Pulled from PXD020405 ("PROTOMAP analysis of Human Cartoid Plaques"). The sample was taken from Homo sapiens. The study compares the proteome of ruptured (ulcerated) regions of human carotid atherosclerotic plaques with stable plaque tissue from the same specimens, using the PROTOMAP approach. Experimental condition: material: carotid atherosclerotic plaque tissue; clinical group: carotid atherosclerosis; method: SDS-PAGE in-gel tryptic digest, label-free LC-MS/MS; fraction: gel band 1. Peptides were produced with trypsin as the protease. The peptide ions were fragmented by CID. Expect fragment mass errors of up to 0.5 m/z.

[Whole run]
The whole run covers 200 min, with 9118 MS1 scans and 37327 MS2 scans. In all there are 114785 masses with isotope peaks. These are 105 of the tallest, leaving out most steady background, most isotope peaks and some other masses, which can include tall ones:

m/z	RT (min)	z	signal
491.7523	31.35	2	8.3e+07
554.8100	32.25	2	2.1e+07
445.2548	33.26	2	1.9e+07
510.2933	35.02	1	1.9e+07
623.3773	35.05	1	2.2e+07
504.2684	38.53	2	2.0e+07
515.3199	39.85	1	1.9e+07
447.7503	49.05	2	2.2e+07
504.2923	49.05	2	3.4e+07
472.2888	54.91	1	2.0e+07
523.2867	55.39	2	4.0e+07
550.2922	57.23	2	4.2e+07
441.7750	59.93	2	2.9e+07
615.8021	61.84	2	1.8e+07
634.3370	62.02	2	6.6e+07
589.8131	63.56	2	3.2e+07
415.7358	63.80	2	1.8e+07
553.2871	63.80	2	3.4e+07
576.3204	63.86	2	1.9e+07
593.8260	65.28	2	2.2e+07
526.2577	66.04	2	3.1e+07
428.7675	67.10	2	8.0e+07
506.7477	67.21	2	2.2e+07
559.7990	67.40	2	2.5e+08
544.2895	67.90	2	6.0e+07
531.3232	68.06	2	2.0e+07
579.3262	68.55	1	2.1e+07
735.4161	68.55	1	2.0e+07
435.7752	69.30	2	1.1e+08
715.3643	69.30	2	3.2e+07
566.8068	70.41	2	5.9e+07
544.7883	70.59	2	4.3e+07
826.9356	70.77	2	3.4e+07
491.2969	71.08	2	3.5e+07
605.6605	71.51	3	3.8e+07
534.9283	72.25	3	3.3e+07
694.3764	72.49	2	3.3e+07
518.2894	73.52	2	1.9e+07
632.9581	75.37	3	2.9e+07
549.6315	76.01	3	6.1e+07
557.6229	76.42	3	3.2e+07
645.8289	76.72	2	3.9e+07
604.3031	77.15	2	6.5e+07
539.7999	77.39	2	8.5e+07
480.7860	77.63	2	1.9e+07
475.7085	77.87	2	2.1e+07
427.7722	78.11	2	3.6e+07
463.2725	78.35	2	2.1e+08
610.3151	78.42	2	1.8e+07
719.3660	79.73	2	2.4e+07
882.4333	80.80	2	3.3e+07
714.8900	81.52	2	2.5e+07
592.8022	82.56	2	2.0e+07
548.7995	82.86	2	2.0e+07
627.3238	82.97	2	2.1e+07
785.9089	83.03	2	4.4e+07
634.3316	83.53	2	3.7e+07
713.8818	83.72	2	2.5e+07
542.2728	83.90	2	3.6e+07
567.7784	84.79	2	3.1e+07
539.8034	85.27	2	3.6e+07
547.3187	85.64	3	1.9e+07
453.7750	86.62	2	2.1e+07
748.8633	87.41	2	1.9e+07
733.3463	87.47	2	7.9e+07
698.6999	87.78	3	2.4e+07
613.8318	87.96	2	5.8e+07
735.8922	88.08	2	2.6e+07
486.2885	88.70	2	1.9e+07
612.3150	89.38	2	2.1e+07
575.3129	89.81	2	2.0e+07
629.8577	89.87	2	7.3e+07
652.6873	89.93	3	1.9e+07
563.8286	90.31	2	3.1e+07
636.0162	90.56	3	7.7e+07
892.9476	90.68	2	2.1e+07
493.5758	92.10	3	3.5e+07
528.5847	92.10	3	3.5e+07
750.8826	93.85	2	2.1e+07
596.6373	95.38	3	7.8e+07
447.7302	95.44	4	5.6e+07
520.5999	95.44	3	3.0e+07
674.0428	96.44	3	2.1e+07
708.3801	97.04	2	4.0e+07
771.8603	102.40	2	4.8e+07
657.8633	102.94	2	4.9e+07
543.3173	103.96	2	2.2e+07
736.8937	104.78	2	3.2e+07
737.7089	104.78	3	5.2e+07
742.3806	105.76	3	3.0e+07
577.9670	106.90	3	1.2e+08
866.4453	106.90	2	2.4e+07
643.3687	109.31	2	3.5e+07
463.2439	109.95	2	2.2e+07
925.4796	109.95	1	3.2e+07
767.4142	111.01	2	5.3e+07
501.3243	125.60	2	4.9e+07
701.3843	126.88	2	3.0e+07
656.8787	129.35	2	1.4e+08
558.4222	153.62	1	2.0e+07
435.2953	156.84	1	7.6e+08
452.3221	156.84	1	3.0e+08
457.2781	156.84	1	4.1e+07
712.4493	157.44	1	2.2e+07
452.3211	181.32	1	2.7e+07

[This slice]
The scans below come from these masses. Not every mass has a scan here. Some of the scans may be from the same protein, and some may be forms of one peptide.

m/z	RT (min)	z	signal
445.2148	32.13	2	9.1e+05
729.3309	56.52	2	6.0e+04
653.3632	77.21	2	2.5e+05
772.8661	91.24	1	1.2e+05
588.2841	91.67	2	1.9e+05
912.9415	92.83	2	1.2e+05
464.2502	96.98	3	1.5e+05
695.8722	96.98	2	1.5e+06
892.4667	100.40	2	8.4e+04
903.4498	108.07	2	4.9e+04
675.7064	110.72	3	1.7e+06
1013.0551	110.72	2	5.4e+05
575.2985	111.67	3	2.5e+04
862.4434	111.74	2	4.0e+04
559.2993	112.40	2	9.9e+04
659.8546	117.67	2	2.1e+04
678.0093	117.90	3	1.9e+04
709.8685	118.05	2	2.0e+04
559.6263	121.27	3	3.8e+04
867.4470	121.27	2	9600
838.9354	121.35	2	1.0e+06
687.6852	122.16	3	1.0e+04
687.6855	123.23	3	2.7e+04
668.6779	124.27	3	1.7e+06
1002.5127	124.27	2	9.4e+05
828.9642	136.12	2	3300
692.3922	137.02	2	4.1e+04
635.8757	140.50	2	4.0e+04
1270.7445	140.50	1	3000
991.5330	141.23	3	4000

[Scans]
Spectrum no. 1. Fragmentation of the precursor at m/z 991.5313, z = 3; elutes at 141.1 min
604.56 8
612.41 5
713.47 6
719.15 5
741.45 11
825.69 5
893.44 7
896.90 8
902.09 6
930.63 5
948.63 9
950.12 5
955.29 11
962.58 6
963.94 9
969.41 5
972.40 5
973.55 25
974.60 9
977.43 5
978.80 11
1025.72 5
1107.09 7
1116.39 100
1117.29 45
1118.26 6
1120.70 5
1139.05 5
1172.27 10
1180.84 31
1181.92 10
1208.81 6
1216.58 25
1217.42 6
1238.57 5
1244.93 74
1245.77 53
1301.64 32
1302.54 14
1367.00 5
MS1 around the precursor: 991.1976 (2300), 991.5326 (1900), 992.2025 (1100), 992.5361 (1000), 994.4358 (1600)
Ions assigned:
y10	1120.70
y11++	604.56
y22++	1180.84
y23++	1216.58
y24++	1244.93
y25++	1301.64
b7	612.41
b8	741.45
y22-H2O++	1172.27
y21++ or b23-H2O++	1116.39
Best match: AGLELGAEPETIVN[Deamidated]SGLISPEGLAIDHIR, 35%

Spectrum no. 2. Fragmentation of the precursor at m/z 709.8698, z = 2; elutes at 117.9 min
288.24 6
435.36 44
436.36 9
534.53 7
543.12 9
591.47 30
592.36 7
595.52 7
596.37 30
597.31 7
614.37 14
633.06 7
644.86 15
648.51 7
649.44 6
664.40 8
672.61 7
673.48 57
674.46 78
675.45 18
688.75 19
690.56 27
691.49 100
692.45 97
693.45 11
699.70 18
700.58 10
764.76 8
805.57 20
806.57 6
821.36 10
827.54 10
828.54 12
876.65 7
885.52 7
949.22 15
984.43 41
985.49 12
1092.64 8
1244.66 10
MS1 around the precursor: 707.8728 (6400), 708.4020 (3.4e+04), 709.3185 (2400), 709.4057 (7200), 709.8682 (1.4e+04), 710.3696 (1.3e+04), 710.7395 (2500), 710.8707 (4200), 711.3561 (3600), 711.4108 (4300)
Ions assigned:
y2	288.24
y3	435.36
y4	534.53
y5	591.47
y7	805.57
y8	876.65
y10	1092.64
b6	614.37
b8	828.54
b9	885.52
b10	984.43
b12	1244.66
b6-H2O or y11++	596.37
y3 isotope	436.36
y5 isotope	592.36
y7 isotope	806.57
b10 isotope	985.49
Best match: [Formyl]-QAVDTAVDGVFIR, 90%

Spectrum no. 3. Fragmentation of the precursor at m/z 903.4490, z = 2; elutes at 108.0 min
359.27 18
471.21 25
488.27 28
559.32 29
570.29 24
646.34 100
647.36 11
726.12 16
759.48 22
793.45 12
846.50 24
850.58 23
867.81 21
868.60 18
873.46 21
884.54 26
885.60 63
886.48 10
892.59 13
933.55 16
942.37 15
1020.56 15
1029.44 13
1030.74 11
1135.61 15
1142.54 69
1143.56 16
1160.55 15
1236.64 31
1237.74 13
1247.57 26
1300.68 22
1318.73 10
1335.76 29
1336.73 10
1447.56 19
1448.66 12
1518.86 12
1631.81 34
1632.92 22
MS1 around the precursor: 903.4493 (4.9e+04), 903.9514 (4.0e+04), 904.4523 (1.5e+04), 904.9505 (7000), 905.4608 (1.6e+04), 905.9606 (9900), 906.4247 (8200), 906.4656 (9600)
Ions assigned:
y3	359.27
y4	488.27
y5	559.32
y6	646.34
y7	759.48
y8	846.50
y9	933.55
y10	1020.56
y11	1135.61
y12	1236.64
y13	1335.76
b4	471.21
b5	570.29
b8	873.46
b11	1160.55
b12	1247.57
b13	1318.73
b14	1447.56
b15	1518.86
b16	1631.81
b9-H2O	942.37
b10-H2O	1029.44
b11-H2O	1142.54
b13-H2O	1300.68
y6 isotope	647.36
y12 isotope	1237.74
y13 isotope	1336.73
b14 isotope	1448.66
b16 isotope	1632.92
Best match: [Formyl]-SQNIVTDSSSLSAEAIR, 90%

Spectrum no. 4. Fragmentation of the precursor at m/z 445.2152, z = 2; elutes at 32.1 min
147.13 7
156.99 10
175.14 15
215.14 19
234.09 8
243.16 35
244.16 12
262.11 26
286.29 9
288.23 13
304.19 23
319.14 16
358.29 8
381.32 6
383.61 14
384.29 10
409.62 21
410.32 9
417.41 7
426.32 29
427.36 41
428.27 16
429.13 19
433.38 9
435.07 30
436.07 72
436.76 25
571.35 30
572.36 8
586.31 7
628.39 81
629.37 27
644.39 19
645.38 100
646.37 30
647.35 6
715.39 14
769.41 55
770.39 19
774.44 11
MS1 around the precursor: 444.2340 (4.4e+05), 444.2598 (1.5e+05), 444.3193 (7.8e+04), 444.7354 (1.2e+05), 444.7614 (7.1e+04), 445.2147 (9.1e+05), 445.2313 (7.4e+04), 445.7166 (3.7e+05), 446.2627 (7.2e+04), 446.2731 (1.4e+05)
Ions assigned:
y1	175.14
y2	304.19
y3	417.41
y5	645.38
y6	774.44
b3	358.29
b5	586.31
b6	715.39
y1-H2O	156.99
precursor-H2O++	436.07
y5 isotope	646.37
Best match: DELDLER, 75%

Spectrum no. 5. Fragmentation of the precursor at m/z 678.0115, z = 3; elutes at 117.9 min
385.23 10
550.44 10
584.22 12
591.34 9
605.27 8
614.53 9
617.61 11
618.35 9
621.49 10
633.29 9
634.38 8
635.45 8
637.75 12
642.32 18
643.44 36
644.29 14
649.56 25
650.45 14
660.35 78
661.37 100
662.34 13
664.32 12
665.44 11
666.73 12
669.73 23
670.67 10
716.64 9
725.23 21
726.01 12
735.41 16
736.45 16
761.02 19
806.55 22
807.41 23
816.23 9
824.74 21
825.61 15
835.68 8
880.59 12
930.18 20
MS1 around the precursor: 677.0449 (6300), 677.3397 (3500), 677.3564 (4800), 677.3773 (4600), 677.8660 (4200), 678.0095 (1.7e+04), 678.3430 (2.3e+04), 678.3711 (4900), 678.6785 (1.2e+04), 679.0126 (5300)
Ions assigned:
y5	664.32
y6	735.41
y13++	725.23
y15++	824.74
b4	385.23
b6	584.22
b13++	649.56
a7	643.44
y7 or b16++	806.55
Best match: [Formyl]-GSLVQASEANLQAAQDFVR, 35%

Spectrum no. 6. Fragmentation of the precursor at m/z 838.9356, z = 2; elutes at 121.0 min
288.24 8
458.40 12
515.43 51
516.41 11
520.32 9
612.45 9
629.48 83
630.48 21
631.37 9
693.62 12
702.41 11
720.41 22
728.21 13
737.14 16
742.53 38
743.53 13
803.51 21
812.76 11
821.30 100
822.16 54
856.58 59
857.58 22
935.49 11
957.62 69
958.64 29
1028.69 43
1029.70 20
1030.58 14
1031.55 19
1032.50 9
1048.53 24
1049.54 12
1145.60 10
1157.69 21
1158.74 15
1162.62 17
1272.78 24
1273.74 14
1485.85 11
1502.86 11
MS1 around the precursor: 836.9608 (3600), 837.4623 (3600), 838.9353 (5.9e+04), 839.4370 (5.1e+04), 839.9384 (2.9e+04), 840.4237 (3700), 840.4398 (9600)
Ions assigned:
y2	288.24
y4	458.40
y5	515.43
y6	629.48
y7	742.53
y8	856.58
y9	957.62
y10	1028.69
y11	1157.69
y12	1272.78
y13++	693.62
y14++	737.14
b5	520.32
b7	720.41
b8	821.30
b9	935.49
b10	1048.53
b11	1162.62
b15	1502.86
y6-NH3	612.45
b7-H2O	702.41
b8-H2O	803.51
b10-NH3	1031.55
b11-NH3	1145.60
b15-NH3	1485.85
y5 isotope	516.41
y6 isotope	630.48
y7 isotope	743.53
b8 isotope	822.16
y8 isotope	857.58
y9 isotope	958.64
y10 isotope	1029.70
b10-NH3 isotope	1032.50
b10 isotope	1049.54
y11 isotope	1158.74
y12 isotope	1273.74
Best match: GFSLDEATNLNGGLLR, 99%

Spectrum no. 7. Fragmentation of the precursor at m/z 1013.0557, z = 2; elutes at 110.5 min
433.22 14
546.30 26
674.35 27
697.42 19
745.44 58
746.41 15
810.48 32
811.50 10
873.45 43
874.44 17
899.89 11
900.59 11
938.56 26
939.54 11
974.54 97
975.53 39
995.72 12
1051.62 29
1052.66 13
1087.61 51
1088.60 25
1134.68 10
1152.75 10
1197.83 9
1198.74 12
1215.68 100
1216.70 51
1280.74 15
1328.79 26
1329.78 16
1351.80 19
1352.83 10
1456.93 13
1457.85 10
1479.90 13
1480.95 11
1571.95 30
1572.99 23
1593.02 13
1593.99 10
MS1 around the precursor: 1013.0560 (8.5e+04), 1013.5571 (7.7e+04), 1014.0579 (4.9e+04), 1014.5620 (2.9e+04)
Ions assigned:
y3	433.22
y4	546.30
y5	674.35
y6	745.44
y7	873.45
y8	974.54
y9	1087.61
y10	1215.68
y11	1328.79
y12	1456.93
y13	1571.95
b7	697.42
b8	810.48
b9	938.56
b10	1051.62
b11	1152.75
b12	1280.74
b13	1351.80
b14	1479.90
b15	1593.02
b11-H2O	1134.68
y6 isotope	746.41
b8 isotope	811.50
y7 isotope	874.44
b9 isotope	939.54
y8 isotope	975.53
b10 isotope	1052.66
y9 isotope	1088.60
y10 isotope	1216.70
y11 isotope	1329.78
b13 isotope	1352.83
y12 isotope	1457.85
b14 isotope	1480.95
y13 isotope	1572.99
b15 isotope	1593.99
Best match: IIGAVDQIQLTQAQLEER, 99%

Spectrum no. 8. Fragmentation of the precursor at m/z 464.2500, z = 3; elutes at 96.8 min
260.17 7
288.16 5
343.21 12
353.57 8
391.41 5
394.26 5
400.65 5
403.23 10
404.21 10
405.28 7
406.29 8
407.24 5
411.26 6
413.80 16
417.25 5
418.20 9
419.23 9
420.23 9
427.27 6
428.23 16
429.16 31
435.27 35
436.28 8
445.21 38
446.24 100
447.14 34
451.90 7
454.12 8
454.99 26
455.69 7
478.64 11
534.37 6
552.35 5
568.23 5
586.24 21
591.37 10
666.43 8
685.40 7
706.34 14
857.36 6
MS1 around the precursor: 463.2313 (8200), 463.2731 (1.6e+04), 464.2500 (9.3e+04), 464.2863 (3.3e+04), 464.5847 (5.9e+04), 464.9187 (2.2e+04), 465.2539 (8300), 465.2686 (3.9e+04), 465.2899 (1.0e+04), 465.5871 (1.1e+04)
Relative to scan 2, the neutral mass is about 28.00 Da lighter. Recurring here: that scan's y2, y3, y4 and y5. Moved by the same mass: that scan's b6 to 586.24, b9 to 857.36.
Ions assigned:
y2	288.16
y3	435.27
y4	534.37
y5	591.37
y6	706.34
y7++	403.23
b6	586.24
b7	685.40
b7++	343.21
b8++	400.65
b9	857.36
b9++	429.16
b10++	478.64
b11++	552.35
y3-H2O	417.25
y3-NH3	418.20
y7-H2O++	394.26
b6-H2O	568.23
b9-H2O++	420.23
y3 isotope	436.28
Best match: QAVDTAVDGVFIR, 99%

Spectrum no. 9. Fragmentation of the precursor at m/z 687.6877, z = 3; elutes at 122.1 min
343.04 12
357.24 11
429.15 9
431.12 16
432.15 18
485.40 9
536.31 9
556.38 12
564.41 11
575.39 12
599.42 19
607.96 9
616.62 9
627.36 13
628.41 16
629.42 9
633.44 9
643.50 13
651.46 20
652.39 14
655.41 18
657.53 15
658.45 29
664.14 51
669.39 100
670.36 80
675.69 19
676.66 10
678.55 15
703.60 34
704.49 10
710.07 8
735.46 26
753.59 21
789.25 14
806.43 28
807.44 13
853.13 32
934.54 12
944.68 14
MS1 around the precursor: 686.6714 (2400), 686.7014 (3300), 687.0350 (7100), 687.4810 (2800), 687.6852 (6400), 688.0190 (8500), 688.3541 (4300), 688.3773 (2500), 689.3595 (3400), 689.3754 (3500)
Ions assigned:
y4	536.31
y6	735.46
y7	806.43
y8	934.54
y12++	710.07
y13++	753.59
y14++	789.25
y15++	853.13
b4	357.24
b5	485.40
b6	556.38
b7	643.50
b11++	564.41
b12++	628.41
b13++	664.14
y7 isotope	807.44
Best match: GSLVQASE[Carbamidomethyl]ANLQAAQDFVR, 85%

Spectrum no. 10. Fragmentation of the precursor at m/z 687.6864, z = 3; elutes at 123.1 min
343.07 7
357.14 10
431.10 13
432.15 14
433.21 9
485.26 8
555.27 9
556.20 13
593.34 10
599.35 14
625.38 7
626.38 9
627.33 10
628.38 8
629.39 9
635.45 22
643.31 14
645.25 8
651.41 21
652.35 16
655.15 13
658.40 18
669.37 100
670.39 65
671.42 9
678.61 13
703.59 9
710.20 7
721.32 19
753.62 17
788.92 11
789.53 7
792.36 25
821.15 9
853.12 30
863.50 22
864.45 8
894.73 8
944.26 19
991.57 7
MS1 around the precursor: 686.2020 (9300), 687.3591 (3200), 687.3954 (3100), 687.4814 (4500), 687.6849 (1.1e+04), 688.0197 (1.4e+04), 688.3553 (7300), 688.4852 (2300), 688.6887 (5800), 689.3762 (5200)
The same precursor as scan 9. A modification may sit on another residue here, which would move the fragments between the two sites. The peaks in common include that scan's b4, b5, b6, b7, y13++, y14++ and y15++.
Ions assigned:
y4	593.34
y5	721.32
y6	792.36
y7	863.50
y7++	432.15
y8	991.57
y11++	645.25
y13++	753.62
y14++	788.92
y15++	853.12
b4	357.14
b5	485.26
b6	556.20
b7	643.31
b13++	635.45
b16++	821.15
b17++	894.73
b18++	944.26
b7-H2O	625.38
b13-H2O++ or b7-NH3	626.38
y7 isotope	864.45
Best match: GSLVQASEANLQAAQD[Carbamidomethyl]FVR, 75%

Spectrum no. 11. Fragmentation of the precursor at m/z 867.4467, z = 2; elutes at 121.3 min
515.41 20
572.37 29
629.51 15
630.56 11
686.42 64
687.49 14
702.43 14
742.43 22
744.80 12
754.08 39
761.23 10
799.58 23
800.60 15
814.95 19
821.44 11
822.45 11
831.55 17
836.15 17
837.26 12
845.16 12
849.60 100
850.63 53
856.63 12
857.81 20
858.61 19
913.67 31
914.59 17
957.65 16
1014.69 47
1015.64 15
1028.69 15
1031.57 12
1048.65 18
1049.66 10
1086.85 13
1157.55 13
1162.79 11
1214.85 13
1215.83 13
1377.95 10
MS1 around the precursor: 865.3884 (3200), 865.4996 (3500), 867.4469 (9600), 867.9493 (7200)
Ions assigned: -
Best match: not identified

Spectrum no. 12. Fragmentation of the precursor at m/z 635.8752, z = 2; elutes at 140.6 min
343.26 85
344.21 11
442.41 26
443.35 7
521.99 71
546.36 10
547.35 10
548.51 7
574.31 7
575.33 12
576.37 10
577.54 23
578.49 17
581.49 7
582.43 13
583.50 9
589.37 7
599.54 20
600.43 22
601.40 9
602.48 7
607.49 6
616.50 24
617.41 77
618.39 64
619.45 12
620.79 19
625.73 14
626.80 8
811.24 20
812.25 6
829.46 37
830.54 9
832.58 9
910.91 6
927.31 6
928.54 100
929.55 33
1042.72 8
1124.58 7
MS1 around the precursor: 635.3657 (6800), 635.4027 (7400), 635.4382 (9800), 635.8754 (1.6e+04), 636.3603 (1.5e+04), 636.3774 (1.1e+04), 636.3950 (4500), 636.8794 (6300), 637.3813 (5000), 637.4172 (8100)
Ions assigned:
y3	343.26
y4	442.41
y7	832.58
y9	1042.72
y9++	521.99
b7	829.46
b8	928.54
b10	1124.58
a5	574.31
y4 isotope	443.35
b7 isotope	830.54
b8 isotope	929.55
Best match: [Formyl]-LSPIYNLVPVK, 85%

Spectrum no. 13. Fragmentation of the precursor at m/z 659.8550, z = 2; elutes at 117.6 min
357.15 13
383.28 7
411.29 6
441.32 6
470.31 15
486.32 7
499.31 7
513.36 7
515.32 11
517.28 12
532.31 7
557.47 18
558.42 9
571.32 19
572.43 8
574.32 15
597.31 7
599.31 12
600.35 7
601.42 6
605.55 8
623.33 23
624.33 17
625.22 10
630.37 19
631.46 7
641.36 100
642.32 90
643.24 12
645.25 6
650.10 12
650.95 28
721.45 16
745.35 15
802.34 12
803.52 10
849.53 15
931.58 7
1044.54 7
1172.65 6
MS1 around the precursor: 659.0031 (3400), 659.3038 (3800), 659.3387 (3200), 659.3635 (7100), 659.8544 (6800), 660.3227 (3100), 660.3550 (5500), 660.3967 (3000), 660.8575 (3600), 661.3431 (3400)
Ions assigned:
y4	517.28
y5	574.32
y6	721.45
y7	849.53
b4	357.15
b5	470.31
b7	745.35
b8	802.34
b9	931.58
b10	1044.54
b11	1172.65
y4-H2O	499.31
precursor-H2O++	650.95
Best match: [Formyl]-VTGALQFGELQK, 90%

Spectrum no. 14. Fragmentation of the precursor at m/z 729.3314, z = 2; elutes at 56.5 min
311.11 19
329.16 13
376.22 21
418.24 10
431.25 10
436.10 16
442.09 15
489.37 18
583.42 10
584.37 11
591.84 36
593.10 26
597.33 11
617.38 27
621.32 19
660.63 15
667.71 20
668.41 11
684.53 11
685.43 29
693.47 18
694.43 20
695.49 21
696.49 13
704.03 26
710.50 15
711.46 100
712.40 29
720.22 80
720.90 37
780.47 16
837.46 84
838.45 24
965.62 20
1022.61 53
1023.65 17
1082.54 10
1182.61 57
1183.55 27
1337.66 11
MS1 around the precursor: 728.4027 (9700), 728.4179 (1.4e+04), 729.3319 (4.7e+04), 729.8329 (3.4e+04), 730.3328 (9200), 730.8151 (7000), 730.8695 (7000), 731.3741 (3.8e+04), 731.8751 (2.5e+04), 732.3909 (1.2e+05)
Ions assigned:
y4	376.22
y5	489.37
y6	617.38
y7	780.47
y8	837.46
y9	965.62
y10	1022.61
y11	1182.61
y11++	591.84
b3	436.10
b5	621.32
b9	1082.54
b3-H2O	418.24
precursor-H2O++	720.22
y8 isotope	838.45
y10 isotope	1023.65
y11 isotope	1183.55
Best match: C[Propionamide]TC[Carbamidomethyl]GQGYQLSAAK, 75%

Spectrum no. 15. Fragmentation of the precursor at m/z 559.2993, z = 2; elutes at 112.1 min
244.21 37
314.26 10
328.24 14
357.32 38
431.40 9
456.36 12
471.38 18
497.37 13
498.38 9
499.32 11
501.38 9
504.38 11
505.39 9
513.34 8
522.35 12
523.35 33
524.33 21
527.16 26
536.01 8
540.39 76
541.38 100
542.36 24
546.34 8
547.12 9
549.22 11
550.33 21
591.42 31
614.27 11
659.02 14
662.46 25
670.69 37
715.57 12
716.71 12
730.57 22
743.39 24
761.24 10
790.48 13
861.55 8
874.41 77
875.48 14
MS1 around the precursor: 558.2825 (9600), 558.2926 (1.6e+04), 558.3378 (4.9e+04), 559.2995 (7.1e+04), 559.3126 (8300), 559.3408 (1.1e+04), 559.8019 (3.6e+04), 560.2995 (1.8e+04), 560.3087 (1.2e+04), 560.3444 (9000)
Ions assigned:
y2	244.21
y3	357.32
y4	504.38
y5	591.42
y6	662.46
y7	790.48
y8	861.55
y8++	431.40
b3	328.24
b4	456.36
b5	527.16
b6	614.27
b8	874.41
b7-H2O	743.39
a5	499.32
precursor-H2O++	550.33
b8 isotope	875.48
Best match: [Formyl]-LDAQASFLPK, 90%

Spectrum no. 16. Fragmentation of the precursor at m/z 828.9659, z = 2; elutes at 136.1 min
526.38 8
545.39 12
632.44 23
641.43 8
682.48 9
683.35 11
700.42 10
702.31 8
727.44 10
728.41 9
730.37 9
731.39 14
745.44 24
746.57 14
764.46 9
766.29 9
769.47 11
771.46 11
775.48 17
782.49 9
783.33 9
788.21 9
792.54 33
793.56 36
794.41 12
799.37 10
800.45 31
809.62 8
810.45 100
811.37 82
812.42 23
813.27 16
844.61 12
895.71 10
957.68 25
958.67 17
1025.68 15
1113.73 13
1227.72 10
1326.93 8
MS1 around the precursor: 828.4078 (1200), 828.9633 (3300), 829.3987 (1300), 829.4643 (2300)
Ions assigned:
y4	545.39
y5	632.44
y6	745.44
y7	844.61
y8	957.68
y10	1113.73
y11	1227.72
y12	1326.93
b7	700.42
b10	1025.68
b5-H2O	526.38
b7-NH3	683.35
y6 isotope	746.57
y8 isotope	958.67
Best match: SDQVNGVLVLSLLD[Carbamidomethyl]K, 70%

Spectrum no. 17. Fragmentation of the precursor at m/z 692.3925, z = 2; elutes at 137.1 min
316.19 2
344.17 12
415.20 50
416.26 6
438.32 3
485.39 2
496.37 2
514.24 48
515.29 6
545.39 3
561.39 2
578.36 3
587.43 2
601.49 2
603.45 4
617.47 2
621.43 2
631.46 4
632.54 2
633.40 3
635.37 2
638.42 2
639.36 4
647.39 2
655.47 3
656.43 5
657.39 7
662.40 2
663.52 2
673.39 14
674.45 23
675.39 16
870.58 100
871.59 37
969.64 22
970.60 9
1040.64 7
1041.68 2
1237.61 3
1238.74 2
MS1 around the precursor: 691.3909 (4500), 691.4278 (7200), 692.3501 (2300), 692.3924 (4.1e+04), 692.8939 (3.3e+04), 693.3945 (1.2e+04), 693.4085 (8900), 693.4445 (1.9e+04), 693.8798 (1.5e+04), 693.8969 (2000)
Ions assigned:
y8	870.58
y9	969.64
y10	1040.64
b3	344.17
b4	415.20
b5	514.24
b12	1237.61
a3	316.19
b4 isotope	416.26
b5 isotope	515.29
y8 isotope	871.59
y9 isotope	970.60
y10 isotope	1041.68
b12 isotope	1238.74
Best match: [Formyl]-SDLAVPSELALLK, 40%

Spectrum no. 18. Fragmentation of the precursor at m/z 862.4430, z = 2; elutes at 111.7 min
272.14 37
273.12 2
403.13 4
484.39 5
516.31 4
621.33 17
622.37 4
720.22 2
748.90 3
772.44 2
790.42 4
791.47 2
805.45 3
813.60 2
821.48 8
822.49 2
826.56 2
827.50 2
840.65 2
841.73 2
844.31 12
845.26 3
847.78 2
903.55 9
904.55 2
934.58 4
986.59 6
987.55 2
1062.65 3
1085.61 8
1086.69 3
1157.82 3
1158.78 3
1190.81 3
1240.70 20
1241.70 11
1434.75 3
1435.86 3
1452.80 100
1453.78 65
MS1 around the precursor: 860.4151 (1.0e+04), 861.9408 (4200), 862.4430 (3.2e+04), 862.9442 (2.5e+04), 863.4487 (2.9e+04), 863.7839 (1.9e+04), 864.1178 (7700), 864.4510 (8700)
Ions assigned:
y2	272.14
y4	484.39
y5	621.33
y7	821.48
y8	934.58
y9	1062.65
y10	1190.81
b7	790.42
b8	903.55
b11	1240.70
b13	1452.80
b4-H2O	403.13
b5-H2O	516.31
b7-H2O	772.44
b9-H2O	986.59
b10-H2O	1085.61
b13-H2O	1434.75
y5 isotope	622.37
b7 isotope	791.47
y7 isotope	822.49
b8 isotope	904.55
b11 isotope	1241.70
b13 isotope	1453.78
Best match: [Formyl]-FTGSLQQLTVHPDPR, 85%

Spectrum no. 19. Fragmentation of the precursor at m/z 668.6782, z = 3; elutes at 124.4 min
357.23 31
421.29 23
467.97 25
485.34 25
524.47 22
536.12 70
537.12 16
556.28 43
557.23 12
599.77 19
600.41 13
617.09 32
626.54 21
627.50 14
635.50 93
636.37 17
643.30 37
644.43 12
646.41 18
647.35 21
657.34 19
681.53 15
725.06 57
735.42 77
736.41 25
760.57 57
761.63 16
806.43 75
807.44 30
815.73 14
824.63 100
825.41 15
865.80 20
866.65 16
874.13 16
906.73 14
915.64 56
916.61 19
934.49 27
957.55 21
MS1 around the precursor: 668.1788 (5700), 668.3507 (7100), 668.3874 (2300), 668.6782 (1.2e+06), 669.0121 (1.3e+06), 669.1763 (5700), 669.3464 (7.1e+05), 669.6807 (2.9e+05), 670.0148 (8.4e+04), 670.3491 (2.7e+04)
Compared with scan 9, the neutral mass is about 57.03 Da lighter. Recurring here: scan 9's b4, b5, b6, b7, y6, y7 and y8. Moved by the same mass, divided by the ion's charge: scan 9's b12++ to 599.77, b13++ to 635.50, y12++ to 681.53, y13++ to 725.06, y14++ to 760.57.
Ions assigned:
y3	421.29
y6	735.42
y7	806.43
y8	934.49
y8++	467.97
y9++	524.47
y11++	617.09
y12++	681.53
y13++	725.06
y14++	760.57
y15++	824.63
y16++	874.13
b4	357.23
b5	485.34
b6	556.28
b7	643.30
b10	957.55
b12++	599.77
b13++	635.50
b18++	915.64
y5-NH3	647.35
b13-H2O++	626.54
b11++ or y4	536.12
b6 isotope	557.23
b7 isotope	644.43
y6 isotope	736.41
y7 isotope	807.44
Best match: GSLVQASEANLQAAQDFVR, 99%

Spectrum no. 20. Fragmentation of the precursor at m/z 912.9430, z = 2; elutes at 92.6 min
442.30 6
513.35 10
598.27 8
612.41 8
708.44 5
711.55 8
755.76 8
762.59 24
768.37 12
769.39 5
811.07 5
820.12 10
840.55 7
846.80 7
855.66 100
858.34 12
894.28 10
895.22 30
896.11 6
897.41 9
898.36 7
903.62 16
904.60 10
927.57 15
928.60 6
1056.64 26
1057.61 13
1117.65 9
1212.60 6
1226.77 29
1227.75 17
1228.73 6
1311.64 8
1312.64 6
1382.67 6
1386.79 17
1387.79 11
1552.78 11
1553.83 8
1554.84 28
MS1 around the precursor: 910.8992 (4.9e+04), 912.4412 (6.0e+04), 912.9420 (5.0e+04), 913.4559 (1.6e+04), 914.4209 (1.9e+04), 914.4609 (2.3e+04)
Ions assigned:
y4	442.30
y5	513.35
y6	612.41
y7	711.55
y8	840.55
y9	927.57
y10	1056.64
y12	1226.77
y13	1386.79
y14++	762.59
y15++	820.12
b5	598.27
b7	768.37
b8	897.41
b11	1212.60
b12	1311.64
b13	1382.67
b15	1552.78
y15-H2O++	811.07
precursor-H2O++	903.62
b7 isotope	769.39
b8 isotope	898.36
y9 isotope	928.60
y10 isotope	1057.61
y12 isotope	1227.75
b12 isotope	1312.64
y13 isotope	1387.79
b15 isotope	1553.83
Best match: GQDHC[Carbamidomethyl]GIESEVVAGIPR at M+1, 90%

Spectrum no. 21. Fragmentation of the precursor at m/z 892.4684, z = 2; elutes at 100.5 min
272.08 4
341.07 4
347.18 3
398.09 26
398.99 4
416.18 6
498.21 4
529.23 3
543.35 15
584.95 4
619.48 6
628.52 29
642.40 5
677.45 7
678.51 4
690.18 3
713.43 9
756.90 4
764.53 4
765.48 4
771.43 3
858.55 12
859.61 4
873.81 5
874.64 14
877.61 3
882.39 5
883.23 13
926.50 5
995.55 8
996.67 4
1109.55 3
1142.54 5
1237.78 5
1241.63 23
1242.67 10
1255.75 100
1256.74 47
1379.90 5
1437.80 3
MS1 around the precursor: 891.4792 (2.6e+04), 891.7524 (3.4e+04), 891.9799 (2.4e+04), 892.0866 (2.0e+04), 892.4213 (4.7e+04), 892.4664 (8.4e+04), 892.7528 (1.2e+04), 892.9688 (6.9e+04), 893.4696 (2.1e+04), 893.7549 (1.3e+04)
Ions assigned:
y3	347.18
y5	543.35
y6	642.40
y8	858.55
y9	995.55
y11	1255.75
y11++	628.52
y13++	713.43
y14++	756.90
b3	272.08
b5	416.18
b6	529.23
b9	926.50
b11	1142.54
b12	1241.63
b14	1437.80
y11-H2O	1237.78
y11-H2O++	619.48
b4-H2O	341.07
b5-H2O	398.09
precursor-H2O++	883.23
b5-H2O isotope	398.99
y8 isotope	859.61
y9 isotope	996.67
b12 isotope	1242.67
y11 isotope	1256.74
Best match: [Formyl]-TAASGIPYHSEVPVSLK, 85%

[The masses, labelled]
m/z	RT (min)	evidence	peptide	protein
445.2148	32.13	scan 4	DELDLER (uncertain)	-
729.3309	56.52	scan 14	C[Propionamide]TC[Carbamidomethyl]GQGYQLSAAK (uncertain)	LTBP1, if the peptide is right
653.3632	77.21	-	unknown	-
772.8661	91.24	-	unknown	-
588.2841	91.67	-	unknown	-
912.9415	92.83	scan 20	GQDHC[Carbamidomethyl]GIESEVVAGIPR at M+1	CTSB
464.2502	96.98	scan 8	QAVDTAVDGVFIR	ITIH1
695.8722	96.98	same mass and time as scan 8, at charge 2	QAVDTAVDGVFIR	ITIH1
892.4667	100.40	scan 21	[Formyl]-TAASGIPYHSEVPVSLK	SPTBN1
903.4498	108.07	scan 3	[Formyl]-SQNIVTDSSSLSAEAIR	SPTBN1
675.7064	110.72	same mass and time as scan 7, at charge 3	IIGAVDQIQLTQAQLEER	CAVIN1
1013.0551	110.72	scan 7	IIGAVDQIQLTQAQLEER	CAVIN1
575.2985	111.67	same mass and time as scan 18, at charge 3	[Formyl]-FTGSLQQLTVHPDPR	COL15A1
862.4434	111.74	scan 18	[Formyl]-FTGSLQQLTVHPDPR	COL15A1
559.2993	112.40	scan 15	[Formyl]-LDAQASFLPK	ITIH1
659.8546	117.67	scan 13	[Formyl]-VTGALQFGELQK	CSPG4
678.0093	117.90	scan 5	[Formyl]-GSLVQASEANLQAAQDFVR (only a guess)	ITIH1, if the peptide is right
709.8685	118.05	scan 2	[Formyl]-QAVDTAVDGVFIR	ITIH1
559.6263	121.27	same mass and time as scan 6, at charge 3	GFSLDEATNLNGGLLR	ITIH1
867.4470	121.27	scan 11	unknown	-
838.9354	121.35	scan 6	GFSLDEATNLNGGLLR	ITIH1
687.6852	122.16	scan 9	GSLVQASE[Carbamidomethyl]ANLQAAQDFVR	ITIH1
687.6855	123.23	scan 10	GSLVQASEANLQAAQD[Carbamidomethyl]FVR (uncertain)	ITIH1, if the peptide is right
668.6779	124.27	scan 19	GSLVQASEANLQAAQDFVR	ITIH1
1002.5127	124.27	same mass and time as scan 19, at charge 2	GSLVQASEANLQAAQDFVR	ITIH1
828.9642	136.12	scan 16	SDQVNGVLVLSLLD[Carbamidomethyl]K (uncertain)	CAVIN1, if the peptide is right
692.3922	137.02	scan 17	[Formyl]-SDLAVPSELALLK (only a guess)	LGALS3BP, if the peptide is right
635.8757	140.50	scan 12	[Formyl]-LSPIYNLVPVK	C9
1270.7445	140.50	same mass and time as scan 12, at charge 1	[Formyl]-LSPIYNLVPVK	C9
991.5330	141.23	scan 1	AGLELGAEPETIVN[Deamidated]SGLISPEGLAIDHIR (only a guess)	NID2, if the peptide is right

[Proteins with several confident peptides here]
- Scans 2, 6, 8, 9, 15 and 19: 4 peptides of Inter-alpha-trypsin inhibitor heavy chain H1 (ITIH1, P19827). These scans cover residues 42-54, 205-214 and 342-376 of its 911 residues. Scans 5 and 10 may belong here too.
- Scans 3 and 21: 2 peptides of Spectrin beta chain, non-erythrocytic 1 (SPTBN1, Q01082). These scans cover residues 1548-1564 and 2242-2258 of its 2364 residues.